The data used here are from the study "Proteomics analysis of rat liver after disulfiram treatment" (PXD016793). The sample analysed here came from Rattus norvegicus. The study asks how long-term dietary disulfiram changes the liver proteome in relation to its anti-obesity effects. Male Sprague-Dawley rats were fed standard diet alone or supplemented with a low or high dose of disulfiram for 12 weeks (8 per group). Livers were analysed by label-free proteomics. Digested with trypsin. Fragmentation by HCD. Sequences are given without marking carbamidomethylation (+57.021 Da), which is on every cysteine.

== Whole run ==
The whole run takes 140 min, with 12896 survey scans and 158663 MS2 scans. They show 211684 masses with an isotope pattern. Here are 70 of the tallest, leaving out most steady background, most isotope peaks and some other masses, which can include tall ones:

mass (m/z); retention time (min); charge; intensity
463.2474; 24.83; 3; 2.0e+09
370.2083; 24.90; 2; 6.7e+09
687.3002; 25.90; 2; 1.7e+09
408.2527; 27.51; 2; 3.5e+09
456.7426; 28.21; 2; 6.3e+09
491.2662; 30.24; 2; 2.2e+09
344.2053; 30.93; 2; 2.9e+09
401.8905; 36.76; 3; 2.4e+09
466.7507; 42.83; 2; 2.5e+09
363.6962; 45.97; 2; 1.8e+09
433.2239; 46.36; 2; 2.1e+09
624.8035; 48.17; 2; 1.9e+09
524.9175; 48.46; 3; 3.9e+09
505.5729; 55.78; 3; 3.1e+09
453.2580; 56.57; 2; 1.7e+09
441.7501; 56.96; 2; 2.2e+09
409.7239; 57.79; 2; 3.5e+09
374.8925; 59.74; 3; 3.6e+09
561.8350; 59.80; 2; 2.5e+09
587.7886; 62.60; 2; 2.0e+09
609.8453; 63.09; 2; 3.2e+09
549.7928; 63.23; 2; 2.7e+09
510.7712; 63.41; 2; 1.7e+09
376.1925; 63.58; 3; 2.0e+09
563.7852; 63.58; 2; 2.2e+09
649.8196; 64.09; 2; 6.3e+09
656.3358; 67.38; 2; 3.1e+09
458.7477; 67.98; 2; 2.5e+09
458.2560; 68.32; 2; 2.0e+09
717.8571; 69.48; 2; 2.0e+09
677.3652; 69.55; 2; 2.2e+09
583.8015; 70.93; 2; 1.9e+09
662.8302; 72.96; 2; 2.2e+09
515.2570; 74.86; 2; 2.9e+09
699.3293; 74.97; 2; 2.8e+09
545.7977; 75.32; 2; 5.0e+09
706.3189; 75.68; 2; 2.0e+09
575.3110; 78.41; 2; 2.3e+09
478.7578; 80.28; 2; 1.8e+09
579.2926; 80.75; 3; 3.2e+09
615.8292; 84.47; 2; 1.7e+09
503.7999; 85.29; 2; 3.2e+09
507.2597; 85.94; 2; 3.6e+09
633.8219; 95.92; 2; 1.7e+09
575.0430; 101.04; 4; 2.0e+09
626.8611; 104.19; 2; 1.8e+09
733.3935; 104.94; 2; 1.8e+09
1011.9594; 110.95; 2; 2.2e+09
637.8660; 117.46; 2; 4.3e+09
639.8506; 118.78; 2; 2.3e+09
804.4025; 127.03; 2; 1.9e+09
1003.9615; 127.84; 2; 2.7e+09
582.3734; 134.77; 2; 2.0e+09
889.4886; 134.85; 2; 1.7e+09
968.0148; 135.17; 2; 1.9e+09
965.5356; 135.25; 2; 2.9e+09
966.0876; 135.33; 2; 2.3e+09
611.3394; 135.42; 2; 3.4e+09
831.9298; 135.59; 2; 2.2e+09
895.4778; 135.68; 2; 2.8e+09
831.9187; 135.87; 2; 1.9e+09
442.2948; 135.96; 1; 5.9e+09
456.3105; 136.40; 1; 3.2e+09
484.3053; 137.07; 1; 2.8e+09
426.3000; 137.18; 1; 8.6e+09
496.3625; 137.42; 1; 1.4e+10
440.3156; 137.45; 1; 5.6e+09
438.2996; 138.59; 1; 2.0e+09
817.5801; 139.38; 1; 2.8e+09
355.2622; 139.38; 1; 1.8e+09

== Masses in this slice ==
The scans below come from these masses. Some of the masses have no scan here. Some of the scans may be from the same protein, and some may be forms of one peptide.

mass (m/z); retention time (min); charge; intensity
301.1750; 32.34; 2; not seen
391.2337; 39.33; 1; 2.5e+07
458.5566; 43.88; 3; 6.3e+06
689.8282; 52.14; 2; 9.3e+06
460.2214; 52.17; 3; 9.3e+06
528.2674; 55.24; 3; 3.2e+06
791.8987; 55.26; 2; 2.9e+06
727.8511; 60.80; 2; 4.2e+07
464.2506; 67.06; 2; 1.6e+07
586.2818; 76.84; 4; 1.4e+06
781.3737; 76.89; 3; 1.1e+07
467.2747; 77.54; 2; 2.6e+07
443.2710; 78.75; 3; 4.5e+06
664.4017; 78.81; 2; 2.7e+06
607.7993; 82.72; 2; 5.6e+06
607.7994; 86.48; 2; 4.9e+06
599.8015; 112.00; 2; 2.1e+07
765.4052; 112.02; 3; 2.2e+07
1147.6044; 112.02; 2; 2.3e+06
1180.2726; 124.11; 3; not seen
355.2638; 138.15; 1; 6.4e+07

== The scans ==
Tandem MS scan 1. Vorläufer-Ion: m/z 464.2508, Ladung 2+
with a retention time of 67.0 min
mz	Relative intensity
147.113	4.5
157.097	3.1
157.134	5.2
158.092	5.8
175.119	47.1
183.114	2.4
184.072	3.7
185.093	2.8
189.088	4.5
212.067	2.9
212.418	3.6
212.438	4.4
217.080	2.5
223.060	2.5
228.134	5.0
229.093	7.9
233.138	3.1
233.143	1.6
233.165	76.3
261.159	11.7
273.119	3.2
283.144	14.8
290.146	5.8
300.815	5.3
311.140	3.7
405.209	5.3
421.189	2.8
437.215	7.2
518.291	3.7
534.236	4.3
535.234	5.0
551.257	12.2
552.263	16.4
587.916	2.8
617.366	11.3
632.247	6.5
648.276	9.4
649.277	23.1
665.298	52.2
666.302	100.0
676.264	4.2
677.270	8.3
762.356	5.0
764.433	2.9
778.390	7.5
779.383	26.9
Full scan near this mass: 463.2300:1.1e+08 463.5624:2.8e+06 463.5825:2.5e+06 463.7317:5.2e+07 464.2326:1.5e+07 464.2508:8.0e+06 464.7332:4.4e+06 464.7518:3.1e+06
Fragment ions: 147.113 -> y1, 283.144 -> a2, 311.140 -> b2, 405.209 -> y4, 518.291 -> y5, 617.366 -> y6, 764.433 -> y7
ID: YFVLNGSK
Confidence: good, 90%
Protein: Complex I assembly factor ACAD9, mitochondrial (Acad9, B1WC61)
Likely co-fragmented peptide: FLNNFDR (2+, m/z 463.23): 175.119 -> y1, 261.159 -> b2, 290.146 -> y2, 437.215 -> y3, 551.257 -> y4, 665.298 -> y5, 778.390 -> y6

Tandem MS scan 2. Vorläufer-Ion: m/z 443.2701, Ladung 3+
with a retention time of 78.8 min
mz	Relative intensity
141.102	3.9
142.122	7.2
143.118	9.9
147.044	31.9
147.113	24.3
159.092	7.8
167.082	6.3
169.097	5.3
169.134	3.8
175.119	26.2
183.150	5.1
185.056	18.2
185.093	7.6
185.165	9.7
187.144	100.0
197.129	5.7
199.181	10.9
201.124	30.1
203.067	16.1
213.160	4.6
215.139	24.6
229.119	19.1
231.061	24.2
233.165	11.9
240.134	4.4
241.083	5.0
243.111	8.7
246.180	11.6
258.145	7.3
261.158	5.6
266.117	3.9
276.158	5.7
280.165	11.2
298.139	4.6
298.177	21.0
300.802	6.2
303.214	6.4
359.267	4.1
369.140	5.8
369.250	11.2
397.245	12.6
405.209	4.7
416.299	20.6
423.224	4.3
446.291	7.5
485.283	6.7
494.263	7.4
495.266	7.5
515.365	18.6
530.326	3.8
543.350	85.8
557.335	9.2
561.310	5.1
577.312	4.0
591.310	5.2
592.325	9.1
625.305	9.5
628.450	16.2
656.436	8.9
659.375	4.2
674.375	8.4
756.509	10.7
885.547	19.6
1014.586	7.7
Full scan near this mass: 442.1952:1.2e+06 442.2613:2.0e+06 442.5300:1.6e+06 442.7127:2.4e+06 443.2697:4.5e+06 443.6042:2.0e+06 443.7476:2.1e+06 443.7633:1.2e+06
Fragment ions: 175.119 -> y1, 187.144 -> a2, 197.129 -> b2-H2O, 215.139 -> b2, 303.214 -> y2, 416.299 -> y3, 515.365 -> y4, 557.335 -> y9++, 628.450 -> y5, 756.509 -> y6, 885.547 -> y7, 1014.586 -> y8
ID: TIVEEQLVLKR
Confidence: firm, 99%
Protein: Complex I assembly factor ACAD9, mitochondrial (Acad9, B1WC61)

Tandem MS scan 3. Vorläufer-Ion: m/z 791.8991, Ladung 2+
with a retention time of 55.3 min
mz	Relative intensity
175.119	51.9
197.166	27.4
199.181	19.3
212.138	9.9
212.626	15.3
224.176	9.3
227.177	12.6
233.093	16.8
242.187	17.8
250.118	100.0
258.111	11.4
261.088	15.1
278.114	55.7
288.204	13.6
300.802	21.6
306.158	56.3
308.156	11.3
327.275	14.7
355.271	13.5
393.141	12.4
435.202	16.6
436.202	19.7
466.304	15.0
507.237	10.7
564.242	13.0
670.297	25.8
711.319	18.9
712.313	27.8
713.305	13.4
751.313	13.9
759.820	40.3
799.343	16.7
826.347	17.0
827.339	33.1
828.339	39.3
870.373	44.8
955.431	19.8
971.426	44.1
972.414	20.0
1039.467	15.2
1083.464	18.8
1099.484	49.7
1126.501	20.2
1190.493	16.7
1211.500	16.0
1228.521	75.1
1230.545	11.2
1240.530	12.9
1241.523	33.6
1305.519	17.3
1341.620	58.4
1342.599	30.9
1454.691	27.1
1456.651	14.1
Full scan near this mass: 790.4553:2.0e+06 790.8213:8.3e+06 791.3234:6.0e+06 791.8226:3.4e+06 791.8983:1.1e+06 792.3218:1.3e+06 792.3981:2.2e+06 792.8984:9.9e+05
Fragment ions: 175.119 -> y1, 224.176 -> b2-H2O, 242.187 -> b2, 327.275 -> a3, 355.271 -> b3, 436.202 -> y3, 466.304 -> b4-H2O, 507.237 -> y4, 670.297 -> y5, 799.343 -> y6, 870.373 -> y7, 971.426 -> y8, 1099.484 -> y9, 1211.500 -> y10-NH3, 1228.521 -> y10, 1341.620 -> y11, 1454.691 -> y12
ID: KLIEQTAEYACTR
Confidence: firm, 99%
Protein: Complex I assembly factor ACAD9, mitochondrial (Acad9, B1WC61)

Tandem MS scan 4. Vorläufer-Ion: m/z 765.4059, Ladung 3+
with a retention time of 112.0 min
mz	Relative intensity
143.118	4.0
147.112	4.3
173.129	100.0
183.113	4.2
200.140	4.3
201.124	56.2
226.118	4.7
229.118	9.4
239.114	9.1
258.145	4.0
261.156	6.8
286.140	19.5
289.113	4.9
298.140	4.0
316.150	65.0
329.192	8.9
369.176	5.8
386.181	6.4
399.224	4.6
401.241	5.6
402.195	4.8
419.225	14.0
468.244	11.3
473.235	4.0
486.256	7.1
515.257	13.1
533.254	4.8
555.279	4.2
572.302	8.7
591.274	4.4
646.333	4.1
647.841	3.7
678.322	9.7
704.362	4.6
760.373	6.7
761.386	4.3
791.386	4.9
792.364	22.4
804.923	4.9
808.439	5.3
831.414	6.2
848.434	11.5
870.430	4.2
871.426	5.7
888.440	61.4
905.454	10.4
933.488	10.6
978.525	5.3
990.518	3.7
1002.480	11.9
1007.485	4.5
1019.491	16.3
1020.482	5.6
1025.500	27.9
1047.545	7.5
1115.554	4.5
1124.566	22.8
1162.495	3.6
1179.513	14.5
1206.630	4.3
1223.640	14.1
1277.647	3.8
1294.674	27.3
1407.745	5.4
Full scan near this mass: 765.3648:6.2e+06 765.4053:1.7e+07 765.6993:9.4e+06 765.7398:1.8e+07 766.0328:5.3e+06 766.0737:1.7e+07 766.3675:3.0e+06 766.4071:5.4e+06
Fragment ions: 147.112 -> y1, 173.129 -> a2, 183.113 -> b2-H2O, 201.124 -> b2, 229.118 -> internal DL, 258.145 -> internal GLS, 261.156 -> y2, 286.140 -> internal DLG, 289.113 -> internal SSN, 298.140 -> b3-H2O, 316.150 -> b3, 399.224 -> internal DLGL, 402.195 -> y4-NH3, 419.225 -> y4, 468.244 -> b5-H2O, 486.256 -> b5, 591.274 -> y6, 647.841 -> y13++, 704.362 -> y7, 791.386 -> y8, 804.923 -> y16++, 848.434 -> y17++, 888.440 -> y9, 933.488 -> y19++, 1007.485 -> y10-H2O, 1025.500 -> y10, 1047.545 -> y21++, 1124.566 -> y11, 1223.640 -> y12, 1277.647 -> y13-NH3, 1294.674 -> y13
ID: TVDLGLSSNIAVVHPSLGDSANK
Confidence: firm, 99%
Protein: Complex I assembly factor ACAD9, mitochondrial (Acad9, B1WC61)
Likely co-fragmented peptide: THFFLNAGNLCNLNYGEGPR (3+, m/z 765.36): 239.114 -> b2, 329.192 -> y3, 386.181 -> b3, 515.257 -> y5, 533.254 -> b4, 646.333 -> b5, 678.322 -> y6, 760.373 -> b6, 792.364 -> y7, 831.414 -> b7, 1002.480 -> b9, 1019.491 -> y9, 1179.513 -> y10

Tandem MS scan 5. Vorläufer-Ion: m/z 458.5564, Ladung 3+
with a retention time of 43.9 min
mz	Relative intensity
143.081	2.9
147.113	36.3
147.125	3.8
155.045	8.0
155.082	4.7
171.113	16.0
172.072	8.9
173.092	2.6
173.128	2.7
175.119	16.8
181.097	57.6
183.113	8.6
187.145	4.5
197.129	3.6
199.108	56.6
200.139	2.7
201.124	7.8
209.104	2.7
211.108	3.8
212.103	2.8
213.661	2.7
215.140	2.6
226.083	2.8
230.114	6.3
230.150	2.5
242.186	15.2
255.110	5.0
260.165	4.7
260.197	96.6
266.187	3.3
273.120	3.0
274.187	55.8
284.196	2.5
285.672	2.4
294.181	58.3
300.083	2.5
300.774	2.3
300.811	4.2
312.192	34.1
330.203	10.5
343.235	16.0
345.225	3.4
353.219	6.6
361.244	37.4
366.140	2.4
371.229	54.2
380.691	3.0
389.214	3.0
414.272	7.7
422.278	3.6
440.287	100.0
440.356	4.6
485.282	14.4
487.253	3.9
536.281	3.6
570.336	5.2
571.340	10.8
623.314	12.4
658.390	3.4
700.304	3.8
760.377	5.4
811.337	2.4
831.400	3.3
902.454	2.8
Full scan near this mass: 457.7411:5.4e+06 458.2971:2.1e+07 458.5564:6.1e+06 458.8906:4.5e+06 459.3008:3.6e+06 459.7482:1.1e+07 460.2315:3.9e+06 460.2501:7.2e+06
Fragment ions: 155.045 -> b2-NH3, 172.072 -> b2, 175.119 -> y1, 255.110 -> b3-H2O, 273.120 -> b3, 274.187 -> y2, 380.691 -> y6++, 389.214 -> y3, 487.253 -> y9++, 536.281 -> y4, 623.314 -> y5, 760.377 -> y6, 831.400 -> y7, 902.454 -> y8
ID: GNTQAAAHSFDVR
Confidence: firm, 99%
Protein: Protein odr-4 homolog (Odr4, A0A8I6AVP7)

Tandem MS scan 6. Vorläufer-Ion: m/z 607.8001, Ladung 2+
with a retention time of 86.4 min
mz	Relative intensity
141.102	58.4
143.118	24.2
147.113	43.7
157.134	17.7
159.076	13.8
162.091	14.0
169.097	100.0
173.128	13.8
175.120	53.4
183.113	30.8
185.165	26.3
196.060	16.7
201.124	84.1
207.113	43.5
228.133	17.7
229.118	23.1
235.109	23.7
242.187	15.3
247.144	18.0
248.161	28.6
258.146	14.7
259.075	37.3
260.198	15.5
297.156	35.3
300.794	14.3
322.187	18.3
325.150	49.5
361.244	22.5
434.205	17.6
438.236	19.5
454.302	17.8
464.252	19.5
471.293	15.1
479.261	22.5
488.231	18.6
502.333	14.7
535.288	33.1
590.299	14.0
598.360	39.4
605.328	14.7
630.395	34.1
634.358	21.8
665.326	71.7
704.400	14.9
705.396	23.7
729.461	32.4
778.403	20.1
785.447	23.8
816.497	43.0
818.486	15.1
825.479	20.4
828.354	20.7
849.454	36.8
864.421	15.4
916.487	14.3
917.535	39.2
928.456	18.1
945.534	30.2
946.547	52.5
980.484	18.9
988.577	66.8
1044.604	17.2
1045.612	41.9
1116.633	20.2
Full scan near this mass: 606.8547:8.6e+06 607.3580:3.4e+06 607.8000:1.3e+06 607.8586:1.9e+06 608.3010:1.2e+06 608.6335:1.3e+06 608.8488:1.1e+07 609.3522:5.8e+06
Fragment ions: 147.113 -> y1, 207.113 -> a2, 235.109 -> b2, 242.187 -> y2-H2O, 260.198 -> y2, 464.252 -> y4, 471.293 -> y5-CH4SO, 535.288 -> y5, 634.358 -> y6, 705.396 -> y7, 785.447 -> y9-CH4SO, 849.454 -> y9, 916.487 -> y10-CH4SO, 980.484 -> y10
ID: FSMGSAVAGM(ox)LK
Confidence: firm, 99%
Protein: Complex I assembly factor ACAD9, mitochondrial (Acad9, B1WC61)

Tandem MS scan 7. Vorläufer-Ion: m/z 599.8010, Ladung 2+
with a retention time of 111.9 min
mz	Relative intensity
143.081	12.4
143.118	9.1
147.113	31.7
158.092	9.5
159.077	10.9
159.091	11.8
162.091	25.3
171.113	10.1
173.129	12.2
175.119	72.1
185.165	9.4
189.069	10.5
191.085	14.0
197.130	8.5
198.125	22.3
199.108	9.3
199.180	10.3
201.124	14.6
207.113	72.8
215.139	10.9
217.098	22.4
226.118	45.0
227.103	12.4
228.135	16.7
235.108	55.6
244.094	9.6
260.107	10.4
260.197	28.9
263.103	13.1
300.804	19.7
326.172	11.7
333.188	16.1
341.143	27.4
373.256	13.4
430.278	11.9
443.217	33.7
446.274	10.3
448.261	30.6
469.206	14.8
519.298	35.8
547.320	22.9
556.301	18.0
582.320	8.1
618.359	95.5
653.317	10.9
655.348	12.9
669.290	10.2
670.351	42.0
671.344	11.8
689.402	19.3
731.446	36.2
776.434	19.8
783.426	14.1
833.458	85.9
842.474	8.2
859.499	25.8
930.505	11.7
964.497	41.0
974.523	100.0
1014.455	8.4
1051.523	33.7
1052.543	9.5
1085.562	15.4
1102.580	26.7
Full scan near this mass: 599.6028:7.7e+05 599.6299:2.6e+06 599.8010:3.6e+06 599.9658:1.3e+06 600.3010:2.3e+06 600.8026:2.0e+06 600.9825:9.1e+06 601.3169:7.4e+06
Relative to scan 6, the neutral mass is about 16.00 Da lighter. Recurring here: that scan's b2, y1 and y2. Moved by the same mass: scan 6's y4 to 448.261, y5 to 519.298, y6 to 618.359, y7 to 689.402, y9 to 833.458.
Fragment ions: 147.113 -> y1, 207.113 -> a2, 217.098 -> b2-H2O, 228.135 -> internal VAG, 235.108 -> b2, 260.107 -> internal AGM, 260.197 -> y2, 448.261 -> y4, 519.298 -> y5, 618.359 -> y6, 689.402 -> y7, 776.434 -> y8, 833.458 -> y9, 964.497 -> y10, 1051.523 -> y11
ID: FSMGSAVAGMLK
Confidence: firm, 99%
Protein: Complex I assembly factor ACAD9, mitochondrial (Acad9, B1WC61)
Likely co-fragmented peptide: FDYKDPTFLNLMHR (3+, m/z 599.63): 175.119 -> y1, 263.103 -> b2, 443.217 -> y3, 556.301 -> y4, 669.290 -> b5, 670.351 -> y5, 783.426 -> y6, 1014.455 -> b8

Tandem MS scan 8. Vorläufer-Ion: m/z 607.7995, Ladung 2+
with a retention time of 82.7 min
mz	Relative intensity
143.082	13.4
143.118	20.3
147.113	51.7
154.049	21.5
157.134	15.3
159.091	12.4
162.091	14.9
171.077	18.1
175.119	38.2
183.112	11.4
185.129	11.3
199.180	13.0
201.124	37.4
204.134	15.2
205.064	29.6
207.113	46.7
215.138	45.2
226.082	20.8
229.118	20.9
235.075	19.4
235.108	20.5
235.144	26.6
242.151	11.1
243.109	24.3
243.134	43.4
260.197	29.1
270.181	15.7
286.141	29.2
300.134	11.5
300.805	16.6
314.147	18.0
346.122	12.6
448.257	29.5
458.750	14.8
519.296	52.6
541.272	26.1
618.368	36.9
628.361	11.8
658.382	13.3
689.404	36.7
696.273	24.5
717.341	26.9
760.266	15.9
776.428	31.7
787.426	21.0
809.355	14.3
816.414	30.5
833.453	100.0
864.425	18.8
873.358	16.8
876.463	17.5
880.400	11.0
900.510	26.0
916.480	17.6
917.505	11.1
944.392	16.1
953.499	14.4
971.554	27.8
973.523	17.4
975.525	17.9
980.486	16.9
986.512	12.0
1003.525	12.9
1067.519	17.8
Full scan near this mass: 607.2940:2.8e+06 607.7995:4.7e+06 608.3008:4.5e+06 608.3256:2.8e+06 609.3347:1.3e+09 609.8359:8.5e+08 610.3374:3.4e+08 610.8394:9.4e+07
Same precursor as scan 6, but 4 min earlier. A modification may sit on another residue here, which would move the fragments between the two sites. Recurring here: that scan's b2, y1, y2 and y10.
Fragment ions: 147.113 -> y1, 207.113 -> a2, 235.108 -> b2, 242.151 -> internal AVA, 260.197 -> y2, 448.257 -> y4, 519.296 -> y5, 618.368 -> y6, 689.404 -> y7, 776.428 -> y8, 833.453 -> y9, 980.486 -> y10, 1003.525 -> y11-CH4SO, 1067.519 -> y11
ID: FSM(ox)GSAVAGMLK
Confidence: firm, 99%
Protein: Complex I assembly factor ACAD9, mitochondrial (Acad9, B1WC61)

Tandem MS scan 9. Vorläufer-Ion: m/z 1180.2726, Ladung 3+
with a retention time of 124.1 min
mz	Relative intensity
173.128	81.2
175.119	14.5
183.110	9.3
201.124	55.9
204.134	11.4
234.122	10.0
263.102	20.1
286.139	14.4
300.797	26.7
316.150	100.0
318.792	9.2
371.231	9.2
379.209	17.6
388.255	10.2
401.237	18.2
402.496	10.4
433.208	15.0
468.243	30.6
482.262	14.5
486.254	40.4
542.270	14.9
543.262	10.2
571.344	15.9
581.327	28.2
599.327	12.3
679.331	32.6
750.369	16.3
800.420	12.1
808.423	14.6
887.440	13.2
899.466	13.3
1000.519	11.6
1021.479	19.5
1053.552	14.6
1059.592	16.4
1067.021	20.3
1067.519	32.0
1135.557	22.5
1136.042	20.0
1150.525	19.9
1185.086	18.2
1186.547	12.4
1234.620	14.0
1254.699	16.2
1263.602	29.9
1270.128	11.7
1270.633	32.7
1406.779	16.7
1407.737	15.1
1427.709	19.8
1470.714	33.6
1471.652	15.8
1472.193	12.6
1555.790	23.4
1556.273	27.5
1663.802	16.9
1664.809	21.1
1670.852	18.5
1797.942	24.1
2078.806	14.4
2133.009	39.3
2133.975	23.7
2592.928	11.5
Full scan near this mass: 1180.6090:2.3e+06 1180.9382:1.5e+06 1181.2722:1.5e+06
Relative to scan 4, the neutral mass is about 1244.60 Da heavier. Shared peaks include that scan's b2, b3 and b5. Shifted by that mass, divided by the ion's charge: that scan's y4 to 1663.802 (y14 here), y9 to 2133.009 (y19 here), y13++ to 1270.128 (y23++ here), y17++ to 1470.714 (y27++ here), y19++ to 1555.790 (y29++ here).
Fragment ions: 173.128 -> a2, 175.119 -> y1, 183.110 -> b2-H2O, 201.124 -> b2, 286.139 -> internal DLG, 316.150 -> b3, 371.231 -> internal KLE, 379.209 -> y3, 468.243 -> b5-H2O, 486.254 -> b5, 542.270 -> y4, 581.327 -> b6-H2O, 679.331 -> y5, 887.440 -> b9, 1000.519 -> b10, 1021.479 -> y8, 1053.552 -> b11-H2O, 1067.021 -> y19++, 1067.519 -> y19++ isotope, 1135.557 -> y20++, 1150.525 -> y9, 1185.086 -> y21++, 1234.620 -> y22++, 1263.602 -> y10, 1270.128 -> y23++, 1270.633 -> y23++ isotope, 1406.779 -> b14, 1470.714 -> y27++, 1555.790 -> y29++, 1663.802 -> y14, 1664.809 -> y14 isotope, 2133.009 -> y19
ID: TVDLGLSSNIAVVHPSLGDSANKLEENVHYFGR
Confidence: firm, 99%
Protein: Complex I assembly factor ACAD9, mitochondrial (Acad9, B1WC61)

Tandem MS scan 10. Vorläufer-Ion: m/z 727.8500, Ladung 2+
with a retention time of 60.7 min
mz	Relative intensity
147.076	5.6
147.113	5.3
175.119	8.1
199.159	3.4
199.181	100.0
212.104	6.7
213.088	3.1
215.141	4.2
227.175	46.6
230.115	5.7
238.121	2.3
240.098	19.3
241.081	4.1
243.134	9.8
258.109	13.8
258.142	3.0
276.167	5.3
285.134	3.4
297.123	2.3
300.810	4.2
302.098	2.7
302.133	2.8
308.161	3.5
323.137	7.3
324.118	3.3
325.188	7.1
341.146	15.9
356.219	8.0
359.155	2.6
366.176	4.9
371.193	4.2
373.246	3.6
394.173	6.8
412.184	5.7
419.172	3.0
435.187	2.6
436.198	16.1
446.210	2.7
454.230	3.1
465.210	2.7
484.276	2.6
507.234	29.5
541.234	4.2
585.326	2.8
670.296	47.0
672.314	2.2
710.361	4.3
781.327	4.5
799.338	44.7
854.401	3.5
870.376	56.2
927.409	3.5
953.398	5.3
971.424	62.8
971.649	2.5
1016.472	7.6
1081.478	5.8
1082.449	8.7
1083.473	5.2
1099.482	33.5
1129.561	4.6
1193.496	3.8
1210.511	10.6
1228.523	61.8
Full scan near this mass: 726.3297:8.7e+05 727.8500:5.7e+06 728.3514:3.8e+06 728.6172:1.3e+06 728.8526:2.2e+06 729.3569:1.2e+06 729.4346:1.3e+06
Relative to scan 3, this peptide measures about 128.10 Da lighter. The peaks in common include that scan's y3, y4, y5, y6, y7, y8, y9 and y10. Moved by the same mass: scan 3's b3 to 227.175 (b2 here).
Fragment ions: 175.119 -> y1, 199.181 -> a2, 212.104 -> internal QT-H2O, 215.141 -> internal IE-CO, 227.175 -> b2, 230.115 -> internal QT, 240.098 -> internal EQ-H2O, 243.134 -> internal IE, 258.109 -> internal EQ, 276.167 -> y2, 302.133 -> internal TAE, 341.146 -> internal EQT-H2O, 356.219 -> b3, 359.155 -> internal EQT, 371.193 -> internal IEQ, 419.172 -> y3-NH3, 435.187 -> internal AEYA, 436.198 -> y3, 484.276 -> b4, 507.234 -> y4, 541.234 -> y9-H2O++, 585.326 -> b5, 670.296 -> y5, 781.327 -> y6-H2O, 799.338 -> y6, 870.376 -> y7, 971.424 -> y8, 1081.478 -> y9-H2O, 1082.449 -> y9-NH3, 1099.482 -> y9, 1210.511 -> y10-H2O, 1228.523 -> y10
ID: LIEQTAEYACTR
Confidence: firm, 99%
Protein: Complex I assembly factor ACAD9, mitochondrial (Acad9, B1WC61)

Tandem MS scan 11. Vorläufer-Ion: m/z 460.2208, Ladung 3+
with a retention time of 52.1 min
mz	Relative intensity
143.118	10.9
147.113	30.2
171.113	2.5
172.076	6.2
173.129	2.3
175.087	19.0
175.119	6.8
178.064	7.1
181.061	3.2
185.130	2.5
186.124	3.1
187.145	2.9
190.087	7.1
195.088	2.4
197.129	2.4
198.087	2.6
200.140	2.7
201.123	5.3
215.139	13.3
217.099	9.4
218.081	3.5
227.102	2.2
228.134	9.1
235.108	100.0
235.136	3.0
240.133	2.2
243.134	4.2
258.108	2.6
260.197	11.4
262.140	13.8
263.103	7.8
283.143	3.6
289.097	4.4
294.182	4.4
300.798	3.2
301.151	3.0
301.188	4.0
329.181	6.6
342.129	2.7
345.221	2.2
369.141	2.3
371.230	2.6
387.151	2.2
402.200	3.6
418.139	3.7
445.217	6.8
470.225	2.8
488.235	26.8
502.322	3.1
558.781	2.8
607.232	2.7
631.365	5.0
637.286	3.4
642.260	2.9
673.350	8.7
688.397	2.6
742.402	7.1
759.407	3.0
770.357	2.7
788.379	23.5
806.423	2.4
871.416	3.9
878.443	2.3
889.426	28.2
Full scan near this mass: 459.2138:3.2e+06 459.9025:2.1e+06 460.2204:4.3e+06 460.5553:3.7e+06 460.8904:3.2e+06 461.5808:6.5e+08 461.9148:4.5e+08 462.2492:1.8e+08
Fragment ions: 143.118 -> internal GI-CO, 147.113 -> y1, 171.113 -> internal GI, 186.124 -> internal GK, 187.145 -> internal IT-CO, 197.129 -> internal IT-H2O, 215.139 -> internal IT, 227.102 -> internal PE, 228.134 -> internal GGI, 235.108 -> a2, 262.140 -> y2, 263.103 -> b2, 301.151 -> internal N(deam)GK, 329.181 -> internal GGIT, 342.129 -> internal PED, 402.200 -> internal TN(deam)GK, 445.217 -> y8++, 470.225 -> y4-H2O, 488.235 -> y4, 558.781 -> y11++, 673.350 -> y6, 788.379 -> y7, 871.416 -> y8-H2O, 889.426 -> y8
ID: DFGGITN(deam)GKPEDK
Confidence: firm, 99%
Protein: Complex I assembly factor ACAD9, mitochondrial (Acad9, B1WC61)

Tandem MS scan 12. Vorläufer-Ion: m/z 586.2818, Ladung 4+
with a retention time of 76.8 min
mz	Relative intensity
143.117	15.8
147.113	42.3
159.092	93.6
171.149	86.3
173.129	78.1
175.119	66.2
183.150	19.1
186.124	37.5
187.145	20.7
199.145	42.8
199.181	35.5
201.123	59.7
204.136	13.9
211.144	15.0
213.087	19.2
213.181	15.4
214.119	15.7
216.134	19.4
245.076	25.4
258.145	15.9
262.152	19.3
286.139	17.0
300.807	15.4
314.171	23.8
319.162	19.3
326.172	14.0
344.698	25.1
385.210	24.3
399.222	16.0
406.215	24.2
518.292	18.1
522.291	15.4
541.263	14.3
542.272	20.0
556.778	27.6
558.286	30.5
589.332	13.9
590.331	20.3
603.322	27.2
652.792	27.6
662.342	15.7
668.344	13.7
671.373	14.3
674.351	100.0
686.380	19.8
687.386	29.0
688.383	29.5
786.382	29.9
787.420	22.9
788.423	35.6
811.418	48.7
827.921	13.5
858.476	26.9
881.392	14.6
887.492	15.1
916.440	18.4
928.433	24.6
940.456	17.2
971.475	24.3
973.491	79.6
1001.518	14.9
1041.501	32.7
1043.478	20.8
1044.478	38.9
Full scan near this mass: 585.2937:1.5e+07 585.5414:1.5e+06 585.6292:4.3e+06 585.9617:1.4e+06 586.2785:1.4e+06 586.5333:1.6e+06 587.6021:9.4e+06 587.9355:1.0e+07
Fragment ions: 159.092 -> imm W, 175.119 -> y1, 216.134 -> b2, 262.152 -> y2, 406.215 -> y7++, 541.263 -> b5-NH3, 556.778 -> y10++, 558.286 -> b5, 603.322 -> y5, 671.373 -> b6, 674.351 -> y6, 811.418 -> y7, 940.456 -> y8, 1041.501 -> y9, 1044.478 -> b9
ID: SKLDNLDEEWATEHANQVSR
Confidence: firm, 99%
Protein: Protein odr-4 homolog (Odr4, A0A8I6AVP7)

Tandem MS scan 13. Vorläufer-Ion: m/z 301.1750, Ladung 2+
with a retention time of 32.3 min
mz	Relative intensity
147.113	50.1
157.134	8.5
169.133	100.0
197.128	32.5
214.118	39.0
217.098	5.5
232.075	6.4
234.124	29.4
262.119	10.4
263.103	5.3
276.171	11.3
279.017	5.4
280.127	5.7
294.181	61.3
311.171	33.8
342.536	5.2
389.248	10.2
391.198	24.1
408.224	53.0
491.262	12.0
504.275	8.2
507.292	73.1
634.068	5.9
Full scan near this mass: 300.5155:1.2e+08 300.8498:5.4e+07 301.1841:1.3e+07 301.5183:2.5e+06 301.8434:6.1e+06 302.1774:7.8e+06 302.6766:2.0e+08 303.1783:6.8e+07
Fragment ions: 214.118 -> b3
ID: AAAAAAR
Confidence: tentative, 60%
Protein: Complex I assembly factor ACAD9, mitochondrial (Acad9, B1WC61) (or a close relative), if the peptide is right

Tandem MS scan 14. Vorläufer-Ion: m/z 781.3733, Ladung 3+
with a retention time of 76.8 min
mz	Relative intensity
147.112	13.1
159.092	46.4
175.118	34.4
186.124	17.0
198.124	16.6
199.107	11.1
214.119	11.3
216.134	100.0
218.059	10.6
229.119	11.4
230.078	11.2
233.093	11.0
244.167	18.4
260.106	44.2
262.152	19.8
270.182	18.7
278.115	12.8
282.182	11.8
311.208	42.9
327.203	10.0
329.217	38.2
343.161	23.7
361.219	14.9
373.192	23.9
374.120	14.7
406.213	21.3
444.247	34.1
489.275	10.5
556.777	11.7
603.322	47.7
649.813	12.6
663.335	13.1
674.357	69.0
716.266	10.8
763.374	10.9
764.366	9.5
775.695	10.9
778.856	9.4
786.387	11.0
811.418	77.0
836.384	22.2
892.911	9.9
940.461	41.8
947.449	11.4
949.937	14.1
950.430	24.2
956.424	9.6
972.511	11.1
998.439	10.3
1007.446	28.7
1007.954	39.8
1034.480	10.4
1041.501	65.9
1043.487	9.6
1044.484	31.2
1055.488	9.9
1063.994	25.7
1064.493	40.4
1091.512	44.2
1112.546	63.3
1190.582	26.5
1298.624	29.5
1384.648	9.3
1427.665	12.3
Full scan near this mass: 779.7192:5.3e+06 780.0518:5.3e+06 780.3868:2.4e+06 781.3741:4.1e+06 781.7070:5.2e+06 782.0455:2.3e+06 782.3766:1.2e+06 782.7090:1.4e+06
Same neutral mass as scan 12, in a different charge state and at about the same time. Shared peaks include scan 12's y2, y5, y6, y7, y7++, y8, y9 and y10++.
Fragment ions: 159.092 -> imm W, 175.118 -> y1, 198.124 -> b2-H2O, 199.107 -> b2-NH3, 216.134 -> b2, 229.119 -> internal LD, 230.078 -> internal DN, 262.152 -> y2, 311.208 -> b3-H2O, 329.217 -> b3, 343.161 -> internal LDN, 361.219 -> y3, 374.120 -> internal DEE, 406.213 -> y7++, 444.247 -> b4, 489.275 -> y4, 556.777 -> y10++, 603.322 -> y5, 649.813 -> y11++, 674.357 -> y6, 775.695 -> precursor-NH3+++, 778.856 -> y13++, 811.418 -> y7, 892.911 -> y15++, 940.461 -> y8, 949.937 -> y16++, 998.439 -> y17-H2O++, 1007.446 -> y17++, 1007.954 -> y17++ isotope, 1041.501 -> y9, 1044.484 -> b9, 1055.488 -> y18-NH3++, 1063.994 -> y18++, 1064.493 -> y18++ isotope, 1112.546 -> y10, 1298.624 -> y11, 1384.648 -> b12-H2O, 1427.665 -> y12
ID: SKLDNLDEEWATEHANQVSR
Confidence: firm, 99%
Protein: Protein odr-4 homolog (Odr4, A0A8I6AVP7)

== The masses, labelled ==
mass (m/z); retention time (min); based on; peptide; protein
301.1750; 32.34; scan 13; AAAAAAR (uncertain); Acad9 (or a close relative), if the peptide is right
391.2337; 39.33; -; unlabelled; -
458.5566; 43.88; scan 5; GNTQAAAHSFDVR; Odr4
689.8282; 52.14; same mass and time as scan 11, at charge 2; DFGGITN(deam)GKPEDK; Acad9
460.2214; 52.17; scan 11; DFGGITN(deam)GKPEDK; Acad9
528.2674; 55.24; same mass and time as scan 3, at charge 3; KLIEQTAEYACTR; Acad9
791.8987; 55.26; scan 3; KLIEQTAEYACTR; Acad9
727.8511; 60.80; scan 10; LIEQTAEYACTR; Acad9
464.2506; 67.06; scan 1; YFVLNGSK; Acad9
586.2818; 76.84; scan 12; SKLDNLDEEWATEHANQVSR; Odr4
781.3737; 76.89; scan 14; SKLDNLDEEWATEHANQVSR; Odr4
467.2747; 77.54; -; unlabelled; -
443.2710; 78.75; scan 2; TIVEEQLVLKR; Acad9
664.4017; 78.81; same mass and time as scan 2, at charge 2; TIVEEQLVLKR; Acad9
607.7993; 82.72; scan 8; FSM(ox)GSAVAGMLK; Acad9
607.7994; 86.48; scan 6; FSMGSAVAGM(ox)LK; Acad9
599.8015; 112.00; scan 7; FSMGSAVAGMLK; Acad9
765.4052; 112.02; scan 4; TVDLGLSSNIAVVHPSLGDSANK; Acad9
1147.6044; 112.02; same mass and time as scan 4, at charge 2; TVDLGLSSNIAVVHPSLGDSANK; Acad9
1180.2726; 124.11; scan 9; TVDLGLSSNIAVVHPSLGDSANKLEENVHYFGR; Acad9
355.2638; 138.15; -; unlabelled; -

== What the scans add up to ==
- Scans 1, 2, 3, 4, 6, 7, 8, 9, 10 and 11: 8 peptides of Complex I assembly factor ACAD9, mitochondrial (Acad9, B1WC61). These scans cover residues 208-215, 254-266, 309-333, 482-514 and 526-536 of its 625 residues. Scan 13 may belong here too.
- Scans 5, 12 and 14: 2 peptides of Protein odr-4 homolog (Odr4, A0A8I6AVP7). These scans cover residues 62-81 and 242-254 of its 447 residues.